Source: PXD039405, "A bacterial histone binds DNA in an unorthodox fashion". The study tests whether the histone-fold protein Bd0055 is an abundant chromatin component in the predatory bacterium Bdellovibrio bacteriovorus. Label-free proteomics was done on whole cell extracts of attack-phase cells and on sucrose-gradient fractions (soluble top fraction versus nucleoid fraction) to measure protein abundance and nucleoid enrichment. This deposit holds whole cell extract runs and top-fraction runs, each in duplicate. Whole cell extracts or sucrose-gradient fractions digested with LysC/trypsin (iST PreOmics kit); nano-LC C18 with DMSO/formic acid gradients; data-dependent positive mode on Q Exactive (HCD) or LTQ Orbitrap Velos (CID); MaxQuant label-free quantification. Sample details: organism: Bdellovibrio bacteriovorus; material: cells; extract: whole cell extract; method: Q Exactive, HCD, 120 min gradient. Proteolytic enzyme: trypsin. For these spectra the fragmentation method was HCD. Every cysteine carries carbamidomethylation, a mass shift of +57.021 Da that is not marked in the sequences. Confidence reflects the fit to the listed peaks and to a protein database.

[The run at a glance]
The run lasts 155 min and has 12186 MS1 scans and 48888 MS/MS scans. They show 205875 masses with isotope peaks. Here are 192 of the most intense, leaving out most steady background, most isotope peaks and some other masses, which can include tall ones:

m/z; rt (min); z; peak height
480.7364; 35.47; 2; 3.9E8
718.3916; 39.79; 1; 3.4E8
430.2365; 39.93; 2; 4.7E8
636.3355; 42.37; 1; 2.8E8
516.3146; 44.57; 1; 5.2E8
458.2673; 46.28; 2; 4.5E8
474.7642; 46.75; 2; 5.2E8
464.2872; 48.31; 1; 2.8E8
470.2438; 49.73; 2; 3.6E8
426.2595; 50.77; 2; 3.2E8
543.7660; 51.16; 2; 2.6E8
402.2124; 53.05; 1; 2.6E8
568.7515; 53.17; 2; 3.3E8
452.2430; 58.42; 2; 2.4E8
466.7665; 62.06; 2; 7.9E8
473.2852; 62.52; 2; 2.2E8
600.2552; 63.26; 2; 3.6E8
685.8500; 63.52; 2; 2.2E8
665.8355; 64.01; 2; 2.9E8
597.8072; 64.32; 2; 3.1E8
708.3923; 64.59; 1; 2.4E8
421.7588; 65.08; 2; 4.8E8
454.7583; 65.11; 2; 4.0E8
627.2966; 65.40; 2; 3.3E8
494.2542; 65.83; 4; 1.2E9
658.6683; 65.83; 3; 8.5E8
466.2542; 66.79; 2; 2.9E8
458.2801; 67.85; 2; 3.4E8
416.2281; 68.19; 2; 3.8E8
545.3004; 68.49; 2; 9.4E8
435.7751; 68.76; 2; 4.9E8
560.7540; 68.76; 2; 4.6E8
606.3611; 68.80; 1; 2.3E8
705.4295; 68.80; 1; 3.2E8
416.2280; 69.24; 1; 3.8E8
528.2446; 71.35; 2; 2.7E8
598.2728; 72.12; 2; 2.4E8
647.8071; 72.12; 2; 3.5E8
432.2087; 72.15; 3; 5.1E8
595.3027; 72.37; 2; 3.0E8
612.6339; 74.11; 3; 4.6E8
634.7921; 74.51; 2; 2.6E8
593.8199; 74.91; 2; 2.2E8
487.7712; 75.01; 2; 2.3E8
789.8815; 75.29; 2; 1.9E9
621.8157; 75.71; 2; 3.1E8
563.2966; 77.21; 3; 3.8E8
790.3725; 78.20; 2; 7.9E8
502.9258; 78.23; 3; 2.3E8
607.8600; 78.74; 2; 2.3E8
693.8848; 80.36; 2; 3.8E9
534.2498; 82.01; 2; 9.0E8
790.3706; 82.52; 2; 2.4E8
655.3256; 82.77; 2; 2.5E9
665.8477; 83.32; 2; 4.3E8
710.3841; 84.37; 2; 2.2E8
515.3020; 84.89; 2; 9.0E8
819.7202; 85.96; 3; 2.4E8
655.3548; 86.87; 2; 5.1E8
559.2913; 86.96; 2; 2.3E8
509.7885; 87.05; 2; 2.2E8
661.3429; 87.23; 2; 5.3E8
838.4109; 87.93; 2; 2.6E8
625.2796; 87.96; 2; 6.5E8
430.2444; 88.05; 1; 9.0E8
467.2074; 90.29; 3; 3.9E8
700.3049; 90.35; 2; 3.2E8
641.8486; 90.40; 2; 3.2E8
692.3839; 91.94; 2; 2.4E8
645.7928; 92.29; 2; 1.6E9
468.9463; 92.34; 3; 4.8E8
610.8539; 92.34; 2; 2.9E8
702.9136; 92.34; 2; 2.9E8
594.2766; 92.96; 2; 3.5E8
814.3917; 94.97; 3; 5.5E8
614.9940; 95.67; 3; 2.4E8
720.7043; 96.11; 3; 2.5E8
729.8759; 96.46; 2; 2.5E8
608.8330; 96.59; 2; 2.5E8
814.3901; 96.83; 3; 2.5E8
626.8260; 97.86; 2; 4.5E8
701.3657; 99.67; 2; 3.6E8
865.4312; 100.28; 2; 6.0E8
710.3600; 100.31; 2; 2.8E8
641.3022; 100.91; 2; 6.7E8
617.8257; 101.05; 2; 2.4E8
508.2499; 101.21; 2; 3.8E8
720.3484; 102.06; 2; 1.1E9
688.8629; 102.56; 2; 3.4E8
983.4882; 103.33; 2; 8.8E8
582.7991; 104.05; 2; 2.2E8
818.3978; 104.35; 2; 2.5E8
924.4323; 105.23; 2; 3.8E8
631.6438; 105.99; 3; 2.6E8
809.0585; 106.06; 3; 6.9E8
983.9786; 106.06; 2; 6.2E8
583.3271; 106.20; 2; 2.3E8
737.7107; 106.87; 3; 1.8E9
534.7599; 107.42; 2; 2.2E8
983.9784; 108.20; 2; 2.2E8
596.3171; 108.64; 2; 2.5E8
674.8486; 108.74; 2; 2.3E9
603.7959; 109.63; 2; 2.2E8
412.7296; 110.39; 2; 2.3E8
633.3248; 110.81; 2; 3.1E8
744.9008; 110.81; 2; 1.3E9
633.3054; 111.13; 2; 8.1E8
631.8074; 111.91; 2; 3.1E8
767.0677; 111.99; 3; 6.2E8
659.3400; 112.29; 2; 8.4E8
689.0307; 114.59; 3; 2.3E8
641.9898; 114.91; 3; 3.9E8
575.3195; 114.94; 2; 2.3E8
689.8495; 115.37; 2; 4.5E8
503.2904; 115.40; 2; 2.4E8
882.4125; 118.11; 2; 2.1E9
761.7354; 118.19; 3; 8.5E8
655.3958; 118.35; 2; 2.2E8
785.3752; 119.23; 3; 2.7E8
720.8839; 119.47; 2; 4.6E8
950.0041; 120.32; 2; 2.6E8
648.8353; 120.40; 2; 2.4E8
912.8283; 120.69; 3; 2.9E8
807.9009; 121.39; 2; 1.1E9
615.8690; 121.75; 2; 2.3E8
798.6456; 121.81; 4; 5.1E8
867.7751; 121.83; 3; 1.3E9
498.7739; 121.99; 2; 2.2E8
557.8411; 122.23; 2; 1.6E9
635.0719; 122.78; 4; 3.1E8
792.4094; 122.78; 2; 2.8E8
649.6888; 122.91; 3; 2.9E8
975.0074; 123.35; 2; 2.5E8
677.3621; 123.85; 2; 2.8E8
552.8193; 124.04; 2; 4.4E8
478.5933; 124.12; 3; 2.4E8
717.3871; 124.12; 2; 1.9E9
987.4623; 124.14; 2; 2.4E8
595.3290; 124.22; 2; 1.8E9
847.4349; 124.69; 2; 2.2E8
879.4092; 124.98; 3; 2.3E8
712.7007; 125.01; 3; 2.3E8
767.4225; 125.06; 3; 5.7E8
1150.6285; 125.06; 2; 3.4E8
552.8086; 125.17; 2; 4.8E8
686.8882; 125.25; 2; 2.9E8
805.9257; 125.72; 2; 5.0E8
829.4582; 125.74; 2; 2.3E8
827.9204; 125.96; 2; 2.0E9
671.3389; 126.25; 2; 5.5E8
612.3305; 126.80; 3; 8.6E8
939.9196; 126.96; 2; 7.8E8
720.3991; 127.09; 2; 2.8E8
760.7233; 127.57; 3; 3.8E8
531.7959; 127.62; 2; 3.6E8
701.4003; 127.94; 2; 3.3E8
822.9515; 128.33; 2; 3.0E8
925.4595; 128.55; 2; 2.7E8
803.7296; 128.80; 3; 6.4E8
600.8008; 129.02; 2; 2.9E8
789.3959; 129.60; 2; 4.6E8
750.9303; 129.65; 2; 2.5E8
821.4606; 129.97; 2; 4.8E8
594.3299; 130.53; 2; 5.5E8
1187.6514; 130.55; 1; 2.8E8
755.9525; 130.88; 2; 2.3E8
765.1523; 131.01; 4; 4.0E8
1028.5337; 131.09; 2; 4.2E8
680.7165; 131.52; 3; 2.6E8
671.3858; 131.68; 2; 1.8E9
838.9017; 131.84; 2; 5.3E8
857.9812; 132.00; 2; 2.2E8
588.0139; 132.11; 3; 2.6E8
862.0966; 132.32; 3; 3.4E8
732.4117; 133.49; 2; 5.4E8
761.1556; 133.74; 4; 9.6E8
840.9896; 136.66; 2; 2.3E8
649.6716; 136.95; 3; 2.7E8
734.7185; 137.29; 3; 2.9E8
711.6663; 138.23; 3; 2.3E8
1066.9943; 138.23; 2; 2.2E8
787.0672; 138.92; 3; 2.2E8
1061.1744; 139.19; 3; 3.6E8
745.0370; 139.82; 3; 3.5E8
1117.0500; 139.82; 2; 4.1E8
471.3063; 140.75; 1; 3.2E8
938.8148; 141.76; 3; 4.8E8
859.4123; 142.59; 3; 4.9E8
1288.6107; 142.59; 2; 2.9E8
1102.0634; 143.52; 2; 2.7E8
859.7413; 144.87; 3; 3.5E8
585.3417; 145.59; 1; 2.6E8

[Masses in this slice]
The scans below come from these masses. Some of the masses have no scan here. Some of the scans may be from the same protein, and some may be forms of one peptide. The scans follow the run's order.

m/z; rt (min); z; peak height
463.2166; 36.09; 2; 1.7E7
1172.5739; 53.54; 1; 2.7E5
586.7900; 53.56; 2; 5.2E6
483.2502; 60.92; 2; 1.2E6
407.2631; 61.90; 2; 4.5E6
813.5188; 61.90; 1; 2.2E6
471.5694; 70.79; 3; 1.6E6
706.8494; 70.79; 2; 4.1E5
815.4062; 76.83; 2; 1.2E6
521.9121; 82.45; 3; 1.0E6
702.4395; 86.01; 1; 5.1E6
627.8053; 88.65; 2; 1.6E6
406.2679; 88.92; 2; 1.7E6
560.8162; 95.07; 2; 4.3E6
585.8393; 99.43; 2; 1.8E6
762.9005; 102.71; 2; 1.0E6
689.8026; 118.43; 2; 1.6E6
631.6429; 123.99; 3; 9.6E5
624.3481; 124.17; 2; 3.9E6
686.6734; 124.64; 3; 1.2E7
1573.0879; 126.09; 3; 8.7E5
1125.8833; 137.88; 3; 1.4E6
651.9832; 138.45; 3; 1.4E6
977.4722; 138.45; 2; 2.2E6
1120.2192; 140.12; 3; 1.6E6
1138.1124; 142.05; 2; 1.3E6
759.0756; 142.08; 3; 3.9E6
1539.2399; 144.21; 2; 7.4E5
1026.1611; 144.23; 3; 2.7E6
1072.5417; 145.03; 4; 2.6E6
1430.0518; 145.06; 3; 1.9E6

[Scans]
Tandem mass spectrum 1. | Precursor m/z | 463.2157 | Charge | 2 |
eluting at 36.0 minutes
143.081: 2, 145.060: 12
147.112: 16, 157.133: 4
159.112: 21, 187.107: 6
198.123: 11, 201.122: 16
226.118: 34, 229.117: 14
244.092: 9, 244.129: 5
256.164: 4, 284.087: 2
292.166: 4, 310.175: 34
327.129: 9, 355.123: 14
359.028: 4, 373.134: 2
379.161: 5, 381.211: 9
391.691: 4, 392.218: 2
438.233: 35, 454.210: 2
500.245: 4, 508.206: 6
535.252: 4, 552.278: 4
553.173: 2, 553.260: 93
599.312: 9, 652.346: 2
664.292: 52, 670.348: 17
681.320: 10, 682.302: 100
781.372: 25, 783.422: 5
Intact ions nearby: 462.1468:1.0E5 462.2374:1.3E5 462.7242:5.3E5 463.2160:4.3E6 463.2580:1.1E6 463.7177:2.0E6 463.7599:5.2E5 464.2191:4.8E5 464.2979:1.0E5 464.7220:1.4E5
Rank 1: not identified

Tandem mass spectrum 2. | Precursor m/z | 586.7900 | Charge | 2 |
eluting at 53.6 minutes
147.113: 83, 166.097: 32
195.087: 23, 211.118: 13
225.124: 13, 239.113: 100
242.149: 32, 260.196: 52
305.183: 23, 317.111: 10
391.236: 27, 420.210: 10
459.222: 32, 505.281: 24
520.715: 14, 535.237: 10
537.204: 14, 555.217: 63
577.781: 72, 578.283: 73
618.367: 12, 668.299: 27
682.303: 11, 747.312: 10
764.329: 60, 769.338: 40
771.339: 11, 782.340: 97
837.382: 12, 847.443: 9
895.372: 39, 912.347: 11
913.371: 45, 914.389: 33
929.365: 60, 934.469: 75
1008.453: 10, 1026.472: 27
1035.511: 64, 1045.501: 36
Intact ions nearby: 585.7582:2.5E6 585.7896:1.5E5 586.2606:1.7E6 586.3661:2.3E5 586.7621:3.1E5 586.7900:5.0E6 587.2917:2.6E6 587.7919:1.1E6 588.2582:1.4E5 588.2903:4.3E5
Rank 1: HTSNDLNMLK
Match confidence: 99%
Peak assignments: y1 at 147.113; a2 at 211.118; b2 at 239.113; y2 at 260.196; internal SND at 317.111; y3 at 391.236; y8-17^2 at 459.222; y4 at 505.281; b5-18 at 537.204; b5 at 555.217; prec-18^2 at 577.781; prec-17^2 at 578.283; y5 at 618.367; b6 at 668.299; b7-18 at 764.329; b7 at 782.340; y7 at 847.443; b8-18 at 895.372; b8 at 913.371; y8 at 934.469; b9-18 at 1008.453; b9 at 1026.472; y9 at 1035.511

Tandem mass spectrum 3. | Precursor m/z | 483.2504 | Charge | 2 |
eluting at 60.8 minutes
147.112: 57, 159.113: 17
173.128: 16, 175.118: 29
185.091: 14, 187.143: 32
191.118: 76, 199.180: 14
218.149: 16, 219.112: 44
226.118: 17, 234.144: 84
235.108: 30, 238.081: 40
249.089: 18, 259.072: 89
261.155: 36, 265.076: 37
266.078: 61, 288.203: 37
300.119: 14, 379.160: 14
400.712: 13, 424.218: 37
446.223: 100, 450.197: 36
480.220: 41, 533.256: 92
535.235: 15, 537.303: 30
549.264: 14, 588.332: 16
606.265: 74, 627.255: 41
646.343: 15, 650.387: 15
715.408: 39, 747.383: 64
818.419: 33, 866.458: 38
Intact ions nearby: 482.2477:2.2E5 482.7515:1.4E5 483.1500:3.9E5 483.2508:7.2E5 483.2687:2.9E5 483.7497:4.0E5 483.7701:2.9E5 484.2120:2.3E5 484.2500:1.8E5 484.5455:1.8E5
Rank 1: FATLSPDSK
Match confidence: 99%
Peak assignments: y1 at 147.112; a2 at 191.118; b2 at 219.112; y2 at 234.144; internal SPD at 300.119; y8-18^2 at 400.712; y4 at 446.223; y5 at 533.256; y6 at 646.343; y7 at 747.383; y8 at 818.419
Probably co-isolated: VSEILYNK, charge 2, m/z 483.27; its peaks: y2 at 261.155; y3 at 424.218; y4 at 537.303; y5 at 650.387; y7 at 866.458

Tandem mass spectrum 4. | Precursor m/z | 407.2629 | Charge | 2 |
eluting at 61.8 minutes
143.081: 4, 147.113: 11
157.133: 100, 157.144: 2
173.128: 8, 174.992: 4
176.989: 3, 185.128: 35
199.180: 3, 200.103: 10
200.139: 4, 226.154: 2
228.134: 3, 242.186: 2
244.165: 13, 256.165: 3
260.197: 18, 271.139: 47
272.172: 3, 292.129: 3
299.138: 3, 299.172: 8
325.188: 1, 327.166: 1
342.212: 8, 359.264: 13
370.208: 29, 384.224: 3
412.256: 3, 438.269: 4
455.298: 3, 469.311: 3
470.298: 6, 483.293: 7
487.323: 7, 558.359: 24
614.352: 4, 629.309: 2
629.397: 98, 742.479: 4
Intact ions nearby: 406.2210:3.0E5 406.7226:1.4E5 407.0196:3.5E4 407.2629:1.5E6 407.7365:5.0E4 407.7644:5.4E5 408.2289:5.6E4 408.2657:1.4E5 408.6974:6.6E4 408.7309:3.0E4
Rank 1: ALAAQVLK
Match confidence: 99%
Peak assignments: internal AA at 143.081; y1 at 147.113; a2 at 157.133; b2 at 185.128; internal AQ at 200.103; internal QV-28 at 200.139; internal QV at 228.134; y2-18 at 242.186; y4^2 at 244.165; b3 at 256.165; y2 at 260.197; internal AAQ at 271.139; internal AQV at 299.172; y3 at 359.264; internal AAQV at 370.208; internal LAAQ at 384.224; internal AQVL at 412.256; y4-18 at 469.311; y4-17 at 470.298; y4 at 487.323; y5 at 558.359; y6 at 629.397; y7 at 742.479

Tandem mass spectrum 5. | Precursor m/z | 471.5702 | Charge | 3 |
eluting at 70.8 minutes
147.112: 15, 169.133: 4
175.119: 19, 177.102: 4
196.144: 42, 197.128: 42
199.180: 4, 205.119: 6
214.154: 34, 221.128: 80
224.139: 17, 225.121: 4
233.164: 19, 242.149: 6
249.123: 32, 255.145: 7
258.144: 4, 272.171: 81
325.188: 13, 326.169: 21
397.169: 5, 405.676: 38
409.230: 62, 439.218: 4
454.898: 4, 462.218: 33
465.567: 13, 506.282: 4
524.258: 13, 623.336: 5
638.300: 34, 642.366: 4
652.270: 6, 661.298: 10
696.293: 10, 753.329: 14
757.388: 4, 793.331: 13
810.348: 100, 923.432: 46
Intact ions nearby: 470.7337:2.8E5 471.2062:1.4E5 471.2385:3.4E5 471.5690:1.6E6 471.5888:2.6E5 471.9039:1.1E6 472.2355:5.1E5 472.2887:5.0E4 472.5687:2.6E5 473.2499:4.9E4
Rank 1: QITFLGDNDHPR
Match confidence: 98%
Peak assignments: y1 at 175.119; y3^2 at 205.119; a2 at 214.154; internal TF-28 at 221.128; b2-18 at 224.139; b2-17 at 225.121; b2 at 242.149; internal TF at 249.123; y2-17 at 255.145; y2 at 272.171; b3-18 at 325.188; b3-17 at 326.169; y7-17^2 at 397.169; y7^2 at 405.676; y3 at 409.230; y8^2 at 462.218; prec-18^3 at 465.567; y4 at 524.258; y5 at 638.300; b6-18 at 642.366; y6 at 753.329; b7-18 at 757.388; y7 at 810.348; y8 at 923.432

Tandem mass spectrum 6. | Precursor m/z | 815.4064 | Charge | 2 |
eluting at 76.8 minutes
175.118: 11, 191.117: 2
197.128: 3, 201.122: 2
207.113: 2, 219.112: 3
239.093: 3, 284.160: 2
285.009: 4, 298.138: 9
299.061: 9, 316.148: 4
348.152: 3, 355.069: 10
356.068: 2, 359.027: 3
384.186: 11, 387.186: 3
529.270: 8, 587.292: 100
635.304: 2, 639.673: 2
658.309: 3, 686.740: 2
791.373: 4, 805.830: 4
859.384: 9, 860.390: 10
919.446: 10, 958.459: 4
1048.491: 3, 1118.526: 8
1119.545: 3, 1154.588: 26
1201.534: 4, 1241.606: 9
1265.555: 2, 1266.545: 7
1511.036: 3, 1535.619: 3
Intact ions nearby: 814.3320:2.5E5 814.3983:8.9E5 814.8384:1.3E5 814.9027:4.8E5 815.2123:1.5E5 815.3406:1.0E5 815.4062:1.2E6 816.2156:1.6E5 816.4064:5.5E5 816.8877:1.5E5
Rank 1: DSLASPVVSNEPQER via the M+2 peak
Match confidence: 99%
Peak assignments: y1 at 175.118; internal SPV at 284.160; b3-18 at 298.138; b3 at 316.148; b4 at 387.186; y4 at 529.270; y5 at 658.309; y7 at 859.384; y7 M+1 at 860.390; y8 at 958.459; y11 at 1241.606

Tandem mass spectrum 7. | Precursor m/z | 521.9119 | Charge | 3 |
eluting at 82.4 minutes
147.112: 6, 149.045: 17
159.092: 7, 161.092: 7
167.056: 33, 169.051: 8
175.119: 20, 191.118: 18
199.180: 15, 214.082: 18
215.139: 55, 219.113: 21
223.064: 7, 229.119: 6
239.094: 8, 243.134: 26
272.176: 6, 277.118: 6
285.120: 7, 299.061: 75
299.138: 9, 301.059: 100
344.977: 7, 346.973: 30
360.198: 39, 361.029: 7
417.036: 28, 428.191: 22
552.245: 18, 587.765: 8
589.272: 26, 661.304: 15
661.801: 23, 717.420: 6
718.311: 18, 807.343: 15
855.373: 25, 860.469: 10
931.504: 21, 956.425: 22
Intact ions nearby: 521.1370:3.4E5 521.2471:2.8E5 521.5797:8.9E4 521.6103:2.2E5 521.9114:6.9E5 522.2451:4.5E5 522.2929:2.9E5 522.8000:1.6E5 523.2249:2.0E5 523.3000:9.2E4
Rank 1: LEFAFTHENN(deam)GQR
Match confidence: 95%
Peak assignments: y1 at 175.119; a2 at 215.139; b2 at 243.134; y3 at 360.198; y7^2 at 428.191; y9^2 at 552.245; y10^2 at 587.765; y5 at 589.272; y11^2 at 661.304; y11^2 M+1 at 661.801; y6 at 718.311; y7 at 855.373; y8 at 956.425

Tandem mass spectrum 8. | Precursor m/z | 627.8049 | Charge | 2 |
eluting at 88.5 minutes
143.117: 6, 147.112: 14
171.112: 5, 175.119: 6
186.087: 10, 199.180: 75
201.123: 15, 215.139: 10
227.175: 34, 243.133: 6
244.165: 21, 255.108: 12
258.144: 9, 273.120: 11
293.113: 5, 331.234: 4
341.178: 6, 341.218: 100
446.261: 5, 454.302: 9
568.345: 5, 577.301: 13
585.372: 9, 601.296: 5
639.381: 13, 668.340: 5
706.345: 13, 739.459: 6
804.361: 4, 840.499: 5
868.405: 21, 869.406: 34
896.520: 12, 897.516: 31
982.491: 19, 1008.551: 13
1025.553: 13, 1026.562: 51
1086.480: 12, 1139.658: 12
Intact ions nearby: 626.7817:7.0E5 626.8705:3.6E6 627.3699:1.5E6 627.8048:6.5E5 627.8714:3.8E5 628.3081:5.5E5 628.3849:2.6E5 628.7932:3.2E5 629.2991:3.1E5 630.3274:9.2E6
Rank 1: GSQIYEMDLAK
Match confidence: 99%
Peak assignments: y1 at 147.112; y2-17 at 201.123; b3-18 at 255.108; b3 at 273.120; y3 at 331.234; y4 at 446.261; y5 at 577.301; y6 at 706.345; y7 at 869.406; y8 at 982.491
Probably co-isolated: ILEGTVANLPPK, charge 2, m/z 626.37; its peaks: b2 at 227.175; y2 at 244.165; y3 at 341.218; y4 at 454.302; y5 at 568.345; y6 at 639.381; y9 at 896.520

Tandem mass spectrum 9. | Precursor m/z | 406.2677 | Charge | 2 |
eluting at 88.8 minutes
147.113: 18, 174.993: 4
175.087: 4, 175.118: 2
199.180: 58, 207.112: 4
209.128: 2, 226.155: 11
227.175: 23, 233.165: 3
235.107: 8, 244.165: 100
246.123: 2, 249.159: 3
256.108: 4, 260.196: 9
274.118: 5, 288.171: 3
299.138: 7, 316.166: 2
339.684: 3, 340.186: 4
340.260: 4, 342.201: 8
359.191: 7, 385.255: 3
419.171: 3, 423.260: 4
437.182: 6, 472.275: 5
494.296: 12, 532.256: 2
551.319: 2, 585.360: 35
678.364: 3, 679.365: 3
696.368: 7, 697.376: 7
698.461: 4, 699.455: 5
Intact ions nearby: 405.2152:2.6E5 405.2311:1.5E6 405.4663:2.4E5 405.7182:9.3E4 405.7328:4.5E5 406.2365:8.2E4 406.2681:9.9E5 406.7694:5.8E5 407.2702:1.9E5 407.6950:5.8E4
Rank 1: LILIDPK
Match confidence: 99%
Peak assignments: y1 at 147.113; a2 at 199.180; y2-18 at 226.155; b2 at 227.175; y2 at 244.165; b3 at 340.260; internal LID at 342.201; y3 at 359.191; y4 at 472.275; y5 at 585.360

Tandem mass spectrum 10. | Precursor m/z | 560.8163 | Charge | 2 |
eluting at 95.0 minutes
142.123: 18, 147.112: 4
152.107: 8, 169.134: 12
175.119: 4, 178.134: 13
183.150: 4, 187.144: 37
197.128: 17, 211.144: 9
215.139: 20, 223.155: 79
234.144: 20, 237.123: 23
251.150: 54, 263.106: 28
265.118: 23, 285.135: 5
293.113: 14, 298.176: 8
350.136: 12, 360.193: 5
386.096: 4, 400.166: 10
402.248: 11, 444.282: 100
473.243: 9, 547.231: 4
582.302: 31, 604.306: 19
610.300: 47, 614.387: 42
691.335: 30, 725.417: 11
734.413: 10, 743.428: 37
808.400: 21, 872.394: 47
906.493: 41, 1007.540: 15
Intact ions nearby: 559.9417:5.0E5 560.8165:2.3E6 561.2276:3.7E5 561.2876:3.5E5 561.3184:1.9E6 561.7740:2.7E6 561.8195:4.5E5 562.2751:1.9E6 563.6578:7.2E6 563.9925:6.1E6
Rank 1: LTYEGLPLSK
Match confidence: 99%
Peak assignments: y1 at 147.112; a2 at 187.144; b2-18 at 197.128; b2 at 215.139; y2 at 234.144; internal PLS at 298.176; internal YEG at 350.136; b3-18 at 360.193; y4 at 444.282; y6 at 614.387; y7-18 at 725.417; y7 at 743.428; y8 at 906.493; y9 at 1007.540

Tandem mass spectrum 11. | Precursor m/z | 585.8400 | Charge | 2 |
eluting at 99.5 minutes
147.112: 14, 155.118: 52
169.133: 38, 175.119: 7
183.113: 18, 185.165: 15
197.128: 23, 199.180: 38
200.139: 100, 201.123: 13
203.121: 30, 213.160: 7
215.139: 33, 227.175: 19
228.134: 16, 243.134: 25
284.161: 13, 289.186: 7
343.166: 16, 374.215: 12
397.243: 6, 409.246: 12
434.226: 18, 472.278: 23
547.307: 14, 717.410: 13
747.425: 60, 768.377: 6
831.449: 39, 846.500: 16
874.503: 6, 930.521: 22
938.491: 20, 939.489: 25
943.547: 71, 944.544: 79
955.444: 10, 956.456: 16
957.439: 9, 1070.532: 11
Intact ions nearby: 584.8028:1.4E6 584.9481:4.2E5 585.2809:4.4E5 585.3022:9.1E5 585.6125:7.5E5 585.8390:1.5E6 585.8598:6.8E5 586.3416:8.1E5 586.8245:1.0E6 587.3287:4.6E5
Rank 1: NLPVSLISAEK
Match confidence: 99%
Peak assignments: y1 at 147.112; a2 at 200.139; b2 at 228.134; internal PVS at 284.161; y7^2 at 374.215; internal LPVS at 397.243; y4 at 434.226; y9^2 at 472.278; y5 at 547.307; y7 at 747.425; y8 at 846.500; y9 at 943.547; y9 M+1 at 944.544

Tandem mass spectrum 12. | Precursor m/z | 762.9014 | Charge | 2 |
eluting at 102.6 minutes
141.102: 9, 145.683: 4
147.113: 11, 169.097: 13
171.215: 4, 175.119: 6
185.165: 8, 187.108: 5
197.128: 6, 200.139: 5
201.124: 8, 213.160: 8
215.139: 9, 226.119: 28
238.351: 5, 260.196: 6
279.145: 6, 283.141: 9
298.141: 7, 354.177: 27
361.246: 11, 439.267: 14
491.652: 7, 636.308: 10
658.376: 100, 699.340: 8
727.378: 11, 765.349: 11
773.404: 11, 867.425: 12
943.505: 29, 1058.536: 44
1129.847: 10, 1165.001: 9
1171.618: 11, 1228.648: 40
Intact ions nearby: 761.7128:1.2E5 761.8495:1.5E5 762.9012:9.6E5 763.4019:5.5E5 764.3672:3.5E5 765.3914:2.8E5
Rank 1: APQGIDGIDPEATLK
Match confidence: 99%
Peak assignments: a2 at 141.102; y1 at 147.113; b2 at 169.097; internal TL-18 at 197.128; internal TL at 215.139; internal PQ at 226.119; y2 at 260.196; b3-18 at 279.145; internal PQG at 283.141; internal PEA at 298.141; b4 at 354.177; y3 at 361.246; y6 at 658.376; y14^2 at 727.378; y7 at 773.404; b9 at 867.425; y9 at 943.505; y10 at 1058.536; y11 at 1171.618; y12 at 1228.648

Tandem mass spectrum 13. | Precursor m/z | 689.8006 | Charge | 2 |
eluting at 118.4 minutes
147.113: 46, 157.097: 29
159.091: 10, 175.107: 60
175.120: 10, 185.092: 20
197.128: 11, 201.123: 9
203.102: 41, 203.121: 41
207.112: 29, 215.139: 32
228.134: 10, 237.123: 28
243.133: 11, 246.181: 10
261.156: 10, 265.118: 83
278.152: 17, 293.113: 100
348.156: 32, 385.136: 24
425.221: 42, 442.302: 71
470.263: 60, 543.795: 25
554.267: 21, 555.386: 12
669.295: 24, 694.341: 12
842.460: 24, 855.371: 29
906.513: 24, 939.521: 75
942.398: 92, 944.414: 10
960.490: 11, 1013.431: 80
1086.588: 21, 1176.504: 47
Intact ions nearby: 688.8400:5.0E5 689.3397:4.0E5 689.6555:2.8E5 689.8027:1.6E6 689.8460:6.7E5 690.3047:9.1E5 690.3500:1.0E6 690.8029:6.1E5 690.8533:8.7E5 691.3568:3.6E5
Rank 1: TTYASWDEFMK
Match confidence: 99%
Peak assignments: y1 at 147.113; immonium W at 159.091; a2 at 175.107; b2-18 at 185.092; b2 at 203.102; internal TY-28 at 237.123; internal TY at 265.118; y2 at 278.152; b3-18 at 348.156; y3 at 425.221; y4 at 554.267; y5 at 669.295; y6 at 855.371; y7 at 942.398; y8 at 1013.431; y9 at 1176.504

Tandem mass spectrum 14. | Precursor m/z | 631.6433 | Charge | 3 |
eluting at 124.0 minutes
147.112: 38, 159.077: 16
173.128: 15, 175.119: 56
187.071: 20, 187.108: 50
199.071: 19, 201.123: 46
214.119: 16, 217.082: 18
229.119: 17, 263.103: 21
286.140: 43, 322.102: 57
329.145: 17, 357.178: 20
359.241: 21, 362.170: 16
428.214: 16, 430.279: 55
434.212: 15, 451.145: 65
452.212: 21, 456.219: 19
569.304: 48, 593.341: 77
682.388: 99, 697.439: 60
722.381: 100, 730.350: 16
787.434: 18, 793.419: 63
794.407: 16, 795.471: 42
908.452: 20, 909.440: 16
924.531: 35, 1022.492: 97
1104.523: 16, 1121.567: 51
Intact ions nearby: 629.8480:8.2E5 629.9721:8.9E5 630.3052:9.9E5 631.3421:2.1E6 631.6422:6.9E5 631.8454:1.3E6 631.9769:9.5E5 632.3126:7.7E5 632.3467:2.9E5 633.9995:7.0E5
Rank 1: ADVAAMNVVNDAEYAALR
Match confidence: 99%
Peak assignments: a2 at 159.077; y1 at 175.119; b2 at 187.071; internal NV at 214.119; b3 at 286.140; internal VND at 329.145; b4 at 357.178; y3 at 359.241; b5 at 428.214; y4 at 430.279; y5 at 593.341; y6 at 722.381; y7 at 793.419; y8 at 908.452; y9 at 1022.492; y10-17 at 1104.523; y10 at 1121.567

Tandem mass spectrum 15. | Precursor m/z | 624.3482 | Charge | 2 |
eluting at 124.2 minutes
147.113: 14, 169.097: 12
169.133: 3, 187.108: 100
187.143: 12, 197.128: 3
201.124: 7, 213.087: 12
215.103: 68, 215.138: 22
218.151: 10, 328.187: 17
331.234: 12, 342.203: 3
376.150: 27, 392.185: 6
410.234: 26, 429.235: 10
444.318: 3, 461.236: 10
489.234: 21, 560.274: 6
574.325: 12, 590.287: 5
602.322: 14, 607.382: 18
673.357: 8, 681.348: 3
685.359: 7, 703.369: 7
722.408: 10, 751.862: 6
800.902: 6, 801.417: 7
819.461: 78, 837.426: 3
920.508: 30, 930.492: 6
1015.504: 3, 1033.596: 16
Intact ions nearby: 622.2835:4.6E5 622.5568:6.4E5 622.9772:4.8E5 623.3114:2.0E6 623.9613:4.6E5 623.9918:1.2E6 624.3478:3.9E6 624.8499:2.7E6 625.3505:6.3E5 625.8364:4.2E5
Rank 1: DVLTPDYLLAK
Match confidence: 99%
Peak assignments: y1 at 147.113; a2 at 187.108; internal LT-28 at 187.143; internal LT-18 at 197.128; y2-17 at 201.124; internal PD at 213.087; b2 at 215.103; internal LT at 215.138; y2 at 218.151; b3 at 328.187; y3 at 331.234; internal PDY at 376.150; y7^2 at 410.234; b4 at 429.235; y4 at 444.318; internal PDYL at 489.234; internal PDYLL at 602.322; y5 at 607.382; internal PDYLLA at 673.357; y6 at 722.408; y7 at 819.461; y8 at 920.508; y9 at 1033.596

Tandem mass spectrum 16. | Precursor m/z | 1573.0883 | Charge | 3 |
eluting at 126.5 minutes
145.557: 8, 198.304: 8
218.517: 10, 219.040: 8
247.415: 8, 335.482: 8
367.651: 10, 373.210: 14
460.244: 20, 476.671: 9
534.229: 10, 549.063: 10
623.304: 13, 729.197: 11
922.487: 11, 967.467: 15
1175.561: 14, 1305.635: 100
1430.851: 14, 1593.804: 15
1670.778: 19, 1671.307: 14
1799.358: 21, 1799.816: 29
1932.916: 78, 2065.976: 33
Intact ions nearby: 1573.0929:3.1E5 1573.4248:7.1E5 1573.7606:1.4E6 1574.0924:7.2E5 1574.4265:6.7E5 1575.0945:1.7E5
Rank 1: unidentified

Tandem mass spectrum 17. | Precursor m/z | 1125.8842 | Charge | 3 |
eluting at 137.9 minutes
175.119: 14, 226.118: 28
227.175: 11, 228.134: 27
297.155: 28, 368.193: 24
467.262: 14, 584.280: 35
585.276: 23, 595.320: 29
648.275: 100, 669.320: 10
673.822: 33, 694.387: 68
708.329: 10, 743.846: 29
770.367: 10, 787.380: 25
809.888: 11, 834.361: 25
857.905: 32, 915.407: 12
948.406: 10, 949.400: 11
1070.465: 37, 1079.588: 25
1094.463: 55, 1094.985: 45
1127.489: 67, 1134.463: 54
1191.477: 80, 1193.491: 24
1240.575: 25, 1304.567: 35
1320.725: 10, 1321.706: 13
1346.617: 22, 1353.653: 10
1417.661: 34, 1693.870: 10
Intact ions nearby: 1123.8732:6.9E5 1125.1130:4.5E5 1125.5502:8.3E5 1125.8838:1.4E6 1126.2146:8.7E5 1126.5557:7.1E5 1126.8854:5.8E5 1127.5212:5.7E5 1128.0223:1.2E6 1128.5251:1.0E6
Rank 1: VQPQAAVSDYTADQVSALILIGGENWPNM(ox)DR via the M+1 peak
Match confidence: 90%
Peak assignments: y1 at 175.119; internal QP at 226.118; internal LI at 227.175; b2 at 228.134; internal PQA at 297.155; internal PQAA at 368.193; internal PQAAV at 467.262; y5-64 at 584.280; b6 at 595.320; y5 at 648.275; b7 at 694.387; y6 at 834.361; y7 at 948.406; y9-64 at 1070.465; y10-64 at 1127.489; y9 at 1134.463; y10 at 1191.477; y11-64 at 1240.575; y11 at 1304.567; b13 at 1346.617; y12-64 at 1353.653; y12 at 1417.661

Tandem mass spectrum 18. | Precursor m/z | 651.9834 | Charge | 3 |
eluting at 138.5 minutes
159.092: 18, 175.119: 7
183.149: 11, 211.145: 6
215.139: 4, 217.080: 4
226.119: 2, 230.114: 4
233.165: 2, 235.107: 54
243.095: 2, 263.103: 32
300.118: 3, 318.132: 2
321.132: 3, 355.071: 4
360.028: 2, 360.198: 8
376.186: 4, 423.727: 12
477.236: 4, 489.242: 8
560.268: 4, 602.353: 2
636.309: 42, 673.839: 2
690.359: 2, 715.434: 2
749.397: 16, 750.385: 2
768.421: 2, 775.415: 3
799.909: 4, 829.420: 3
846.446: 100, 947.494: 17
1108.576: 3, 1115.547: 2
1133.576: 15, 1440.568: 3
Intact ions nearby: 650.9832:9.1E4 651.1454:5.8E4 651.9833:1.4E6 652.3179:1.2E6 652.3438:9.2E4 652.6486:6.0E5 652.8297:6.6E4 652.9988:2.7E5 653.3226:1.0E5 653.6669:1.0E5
Rank 1: DFLTDTQWTPLFENAR
Match confidence: 99%
Peak assignments: immonium W at 159.092; y1 at 175.119; internal PL-28 at 183.149; internal PL at 211.145; internal LT at 215.139; internal TD at 217.080; internal TQ at 230.114; a2 at 235.107; b2 at 263.103; internal TDT-18 at 300.118; internal TDT at 318.132; y3 at 360.198; b3 at 376.186; y7^2 at 423.727; b4 at 477.236; y4 at 489.242; y5 at 636.309; y6 at 749.397; y7-17 at 829.420; y7 at 846.446; y8 at 947.494; y9 at 1133.576

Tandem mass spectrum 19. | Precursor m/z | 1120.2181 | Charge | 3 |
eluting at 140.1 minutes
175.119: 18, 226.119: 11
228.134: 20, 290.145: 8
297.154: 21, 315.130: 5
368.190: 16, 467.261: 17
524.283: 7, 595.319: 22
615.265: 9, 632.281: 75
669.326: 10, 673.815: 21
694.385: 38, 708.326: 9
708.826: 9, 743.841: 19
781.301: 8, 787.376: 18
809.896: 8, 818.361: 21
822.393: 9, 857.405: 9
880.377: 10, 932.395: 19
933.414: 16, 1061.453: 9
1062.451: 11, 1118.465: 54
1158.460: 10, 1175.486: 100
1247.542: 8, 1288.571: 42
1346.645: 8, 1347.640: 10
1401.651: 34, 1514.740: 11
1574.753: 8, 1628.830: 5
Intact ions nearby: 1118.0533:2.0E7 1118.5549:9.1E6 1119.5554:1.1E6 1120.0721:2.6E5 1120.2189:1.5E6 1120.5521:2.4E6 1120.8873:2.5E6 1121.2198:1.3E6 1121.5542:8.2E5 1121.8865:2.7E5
Rank 1: VQPQAAVSDYTADQVSALILIGGENWPNMDR
Match confidence: 99%
Peak assignments: y1 at 175.119; internal QP at 226.119; b2 at 228.134; y2 at 290.145; internal PQA at 297.154; internal ADQ at 315.130; internal PQAA at 368.190; internal PQAAV at 467.261; b5 at 524.283; b6 at 595.319; y5 at 632.281; b7 at 694.385; y6 at 818.361; y7 at 932.395; y8 at 1061.453; y8 M+1 at 1062.451; y9 at 1118.465; y10-17 at 1158.460; y10 at 1175.486; y11 at 1288.571; y12 at 1401.651; y13 at 1514.740

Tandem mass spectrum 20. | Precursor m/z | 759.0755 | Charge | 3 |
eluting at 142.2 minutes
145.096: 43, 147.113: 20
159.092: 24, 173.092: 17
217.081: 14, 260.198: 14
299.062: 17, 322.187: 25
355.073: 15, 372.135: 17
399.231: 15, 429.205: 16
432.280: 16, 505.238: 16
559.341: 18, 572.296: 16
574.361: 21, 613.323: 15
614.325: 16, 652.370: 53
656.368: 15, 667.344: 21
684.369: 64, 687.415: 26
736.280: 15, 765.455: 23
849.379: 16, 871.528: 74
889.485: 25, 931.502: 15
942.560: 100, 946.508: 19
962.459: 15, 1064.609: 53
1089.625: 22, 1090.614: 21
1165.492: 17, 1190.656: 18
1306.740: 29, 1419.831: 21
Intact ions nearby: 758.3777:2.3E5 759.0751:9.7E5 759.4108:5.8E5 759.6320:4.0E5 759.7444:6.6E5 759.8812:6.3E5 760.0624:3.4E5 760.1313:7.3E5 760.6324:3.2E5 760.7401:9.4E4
Rank 1: QNSVLAAICGATFALAQEGLLK
Match confidence: 99%
Peak assignments: internal AT-28 at 145.096; y1 at 147.113; internal AT at 173.092; y2 at 260.198; b4 at 429.205; y5 at 559.341; b6 at 613.323; a7 at 656.368; b7-17 at 667.344; b7 at 684.369; y6 at 687.415; y8 at 871.528; y9 at 942.560; y10 at 1089.625; y11 at 1190.656

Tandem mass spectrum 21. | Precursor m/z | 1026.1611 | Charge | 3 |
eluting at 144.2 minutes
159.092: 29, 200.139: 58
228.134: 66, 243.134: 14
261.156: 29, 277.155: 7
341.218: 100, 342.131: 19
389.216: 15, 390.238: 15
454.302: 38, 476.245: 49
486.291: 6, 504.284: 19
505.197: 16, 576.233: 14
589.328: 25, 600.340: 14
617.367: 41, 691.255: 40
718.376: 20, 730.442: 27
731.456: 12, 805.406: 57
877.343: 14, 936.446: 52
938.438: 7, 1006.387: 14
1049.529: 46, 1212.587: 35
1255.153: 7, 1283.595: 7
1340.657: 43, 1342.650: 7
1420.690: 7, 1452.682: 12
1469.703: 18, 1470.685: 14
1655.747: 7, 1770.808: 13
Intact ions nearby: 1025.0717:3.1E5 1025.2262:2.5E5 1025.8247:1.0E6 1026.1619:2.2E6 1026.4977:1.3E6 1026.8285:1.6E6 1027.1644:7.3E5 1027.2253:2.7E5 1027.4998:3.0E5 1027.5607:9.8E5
Rank 1: NILIYLPDEYADWEGAYLMSELSQNK via the M+1 peak
Match confidence: 99%
Peak assignments: immonium W at 159.092; a2 at 200.139; b2 at 228.134; internal EL at 243.134; y2 at 261.156; internal IY at 277.155; b3 at 341.218; internal PDE at 342.131; y3 at 389.216; internal LIY at 390.238; b4 at 454.302; y4 at 476.245; internal PDEY at 505.197; internal PDEYA at 576.233; y5 at 589.328; b5-17 at 600.340; b5 at 617.367; internal PDEYAD at 691.255; y6 at 718.376; b6 at 730.442; y7 at 805.406; y8 at 936.446; y9 at 1049.529; y10 at 1212.587; y12 at 1340.657; b12 at 1420.690; y13-17 at 1452.682; y13 at 1469.703; y14 at 1655.747; y15 at 1770.808

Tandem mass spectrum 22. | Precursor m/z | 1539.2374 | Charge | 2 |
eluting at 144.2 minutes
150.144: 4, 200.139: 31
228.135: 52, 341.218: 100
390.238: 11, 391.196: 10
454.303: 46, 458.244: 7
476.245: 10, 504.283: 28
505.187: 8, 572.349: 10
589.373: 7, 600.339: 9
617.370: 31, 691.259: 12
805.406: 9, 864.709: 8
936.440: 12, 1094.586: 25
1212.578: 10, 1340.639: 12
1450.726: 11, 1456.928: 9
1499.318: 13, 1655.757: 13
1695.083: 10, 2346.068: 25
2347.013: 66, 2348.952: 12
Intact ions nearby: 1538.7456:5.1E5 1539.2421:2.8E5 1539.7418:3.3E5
Rank 1: NILIYLPDEYADWEGAYLMSELSQNK via the M+2 peak
Match confidence: 90%
Peak assignments: a2 at 200.139; b2 at 228.135; b3 at 341.218; internal LIY at 390.238; b4 at 454.303; y4-18 at 458.244; y4 at 476.245; a5 at 589.373; b5-17 at 600.339; b5 at 617.370; internal PDEYAD at 691.259; y7 at 805.406; y8 at 936.440; y10 at 1212.578; y12 at 1340.639; y14 at 1655.757; y20 at 2346.068

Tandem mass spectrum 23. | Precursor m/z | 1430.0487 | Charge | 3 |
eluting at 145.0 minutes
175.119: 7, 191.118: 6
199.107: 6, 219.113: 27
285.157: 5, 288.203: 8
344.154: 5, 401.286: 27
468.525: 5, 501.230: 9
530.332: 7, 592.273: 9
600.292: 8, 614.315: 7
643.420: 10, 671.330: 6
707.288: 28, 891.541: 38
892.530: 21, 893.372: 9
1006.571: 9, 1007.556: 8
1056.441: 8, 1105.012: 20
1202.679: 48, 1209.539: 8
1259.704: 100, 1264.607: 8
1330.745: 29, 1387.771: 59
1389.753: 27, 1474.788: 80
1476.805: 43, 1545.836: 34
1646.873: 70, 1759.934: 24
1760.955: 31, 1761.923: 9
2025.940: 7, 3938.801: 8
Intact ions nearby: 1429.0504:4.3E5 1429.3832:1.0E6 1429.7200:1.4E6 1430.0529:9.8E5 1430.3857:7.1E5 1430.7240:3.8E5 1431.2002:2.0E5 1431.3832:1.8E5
Rank 1: AFVPTYTEDANYQNQLAVTDGNLITASGAGPVDFTLELLR via the M+3 peak
Match confidence: 55%
Also possible: AFVPTYTEDANYQNQLAVTDGN(deam)LITASGAGPVDFTLELLR via the M+2 peak (prob. 15%); AFVPTYTEDANYQN(deam)QLAVTDGNLITASGAGPVDFTLELLR via the M+2 peak (prob. 15%)
Either deamidation, or the instrument picked a heavier isotope.
Peak assignments (best match): y1 at 175.119; a2 at 191.118; internal PT at 199.107; b2 at 219.113; internal GNL at 285.157; y2 at 288.203; y3 at 401.286; y4 at 530.332; y5 at 643.420; internal PTYTED at 707.288; y7 at 891.541; y8 at 1006.571; y10 at 1202.679; b11 at 1209.539; y11 at 1259.704; y12 at 1330.745; y13 at 1387.771; y14 at 1474.788; y15 at 1545.836; y16 at 1646.873; y17 at 1759.934; b18 at 2025.940

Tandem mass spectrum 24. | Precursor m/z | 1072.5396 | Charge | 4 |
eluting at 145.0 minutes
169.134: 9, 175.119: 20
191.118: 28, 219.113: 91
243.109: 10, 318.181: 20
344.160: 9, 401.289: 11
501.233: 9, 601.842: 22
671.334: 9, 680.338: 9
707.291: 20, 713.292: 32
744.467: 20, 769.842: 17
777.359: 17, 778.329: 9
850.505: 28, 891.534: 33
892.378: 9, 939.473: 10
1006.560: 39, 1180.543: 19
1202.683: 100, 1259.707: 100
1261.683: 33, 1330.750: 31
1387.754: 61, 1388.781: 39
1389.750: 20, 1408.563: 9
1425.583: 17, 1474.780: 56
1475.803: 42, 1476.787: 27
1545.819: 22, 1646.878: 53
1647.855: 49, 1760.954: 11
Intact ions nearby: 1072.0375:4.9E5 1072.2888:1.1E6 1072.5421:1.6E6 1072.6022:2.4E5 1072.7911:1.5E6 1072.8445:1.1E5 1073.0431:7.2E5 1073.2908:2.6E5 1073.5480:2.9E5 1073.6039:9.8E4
Rank 1: AFVPTYTEDANYQNQLAVTDGNLITASGAGPVDFTLELLR via the M+2 peak
Match confidence: 80%
Peak assignments: y1 at 175.119; a2 at 191.118; b2 at 219.113; internal QN at 243.109; b3 at 318.181; y3 at 401.289; y10^2 at 601.842; internal PTYTED at 707.291; y6 at 744.467; y7 at 891.534; y8 at 1006.560; y10 at 1202.683; y11 at 1259.707; y12 at 1330.750; y13 at 1387.754; y14 at 1474.780; y15 at 1545.819; y16 at 1646.878

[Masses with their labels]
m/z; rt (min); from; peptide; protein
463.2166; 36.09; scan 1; unlabelled; -
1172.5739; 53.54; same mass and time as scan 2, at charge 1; HTSNDLNMLK; ydeA
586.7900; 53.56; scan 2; HTSNDLNMLK; ydeA
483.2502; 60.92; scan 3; FATLSPDSK; Uncharacterized protein (Q6MHU8)
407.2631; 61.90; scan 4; ALAAQVLK; ydeA
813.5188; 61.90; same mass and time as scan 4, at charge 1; ALAAQVLK; ydeA
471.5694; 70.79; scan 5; QITFLGDNDHPR; Uncharacterized protein (Q6MHU8)
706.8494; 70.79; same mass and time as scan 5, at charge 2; QITFLGDNDHPR; Uncharacterized protein (Q6MHU8)
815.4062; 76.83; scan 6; DSLASPVVSNEPQER via the M+2 peak; Uncharacterized protein (Q6MHU8)
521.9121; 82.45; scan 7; LEFAFTHENN(deam)GQR; phosphoribosylaminoimidazolesuccinocarboxamide synthase (Q6MIY7)
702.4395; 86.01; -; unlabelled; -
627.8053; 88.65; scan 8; GSQIYEMDLAK; Uncharacterized protein (Q6MHU8)
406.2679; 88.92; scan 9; LILIDPK; RNA methyltransferase, TrmH family, group 1 (Q6MHK3)
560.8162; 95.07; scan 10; LTYEGLPLSK; phosphoribosylaminoimidazolesuccinocarboxamide synthase (Q6MIY7)
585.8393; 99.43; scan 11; NLPVSLISAEK; Uncharacterized protein (Q6MHU8)
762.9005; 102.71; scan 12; APQGIDGIDPEATLK; RNA methyltransferase, TrmH family, group 1 (Q6MHK3)
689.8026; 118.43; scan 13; TTYASWDEFMK; RNA methyltransferase, TrmH family, group 1 (Q6MHK3)
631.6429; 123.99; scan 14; ADVAAMNVVNDAEYAALR; phosphoribosylaminoimidazolesuccinocarboxamide synthase (Q6MIY7)
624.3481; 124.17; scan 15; DVLTPDYLLAK; Uncharacterized protein (Q6MHU8)
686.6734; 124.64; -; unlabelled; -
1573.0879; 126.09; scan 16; unlabelled; -
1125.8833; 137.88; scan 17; VQPQAAVSDYTADQVSALILIGGENWPNM(ox)DR via the M+1 peak; ydeA
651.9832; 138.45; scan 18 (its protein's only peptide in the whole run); DFLTDTQWTPLFENAR; pstC (rests on one peptide)
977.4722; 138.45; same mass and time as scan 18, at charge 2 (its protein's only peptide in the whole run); DFLTDTQWTPLFENAR; pstC (rests on one peptide)
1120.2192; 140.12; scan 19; VQPQAAVSDYTADQVSALILIGGENWPNMDR; ydeA
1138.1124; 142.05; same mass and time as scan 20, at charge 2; QNSVLAAICGATFALAQEGLLK; ydeA
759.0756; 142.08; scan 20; QNSVLAAICGATFALAQEGLLK; ydeA
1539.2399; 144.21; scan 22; NILIYLPDEYADWEGAYLMSELSQNK via the M+2 peak; ydeA
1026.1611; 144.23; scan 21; NILIYLPDEYADWEGAYLMSELSQNK via the M+1 peak; ydeA
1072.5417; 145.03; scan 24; AFVPTYTEDANYQNQLAVTDGNLITASGAGPVDFTLELLR via the M+2 peak (uncertain); ydeA, if the peptide is right
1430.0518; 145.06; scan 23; AFVPTYTEDANYQNQLAVTDGNLITASGAGPVDFTLELLR via the M+3 peak (uncertain); ydeA, if the peptide is right

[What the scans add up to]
- Scans 2, 4, 17, 19, 20, 21 and 22: 5 peptides of DJ-1/PfpI domain-containing protein (ydeA, Q6MH78). These scans cover residues 7-32, 53-83, 89-118 and 122-131 of its 200 residues. Scans 23 and 24 may belong here too.
- Scans 3, 5, 6, 8, 11 and 15: 6 peptides of Uncharacterized protein (Bd3438, Q6MHU8). These scans cover residues 26-36, 40-51, 71-81, 186-196, 202-210 and 291-305 of its 341 residues.
- Scans 7, 10 and 14: 3 peptides of phosphoribosylaminoimidazolesuccinocarboxamide synthase (Bd3007, Q6MIY7). These scans cover residues 169-186, 212-224 and 239-248 of its 344 residues.
- Scans 9, 12 and 13: 3 peptides of RNA methyltransferase, TrmH family, group 1 (Bd3538, Q6MHK3). These scans cover residues 35-41, 63-73 and 186-200 of its 261 residues.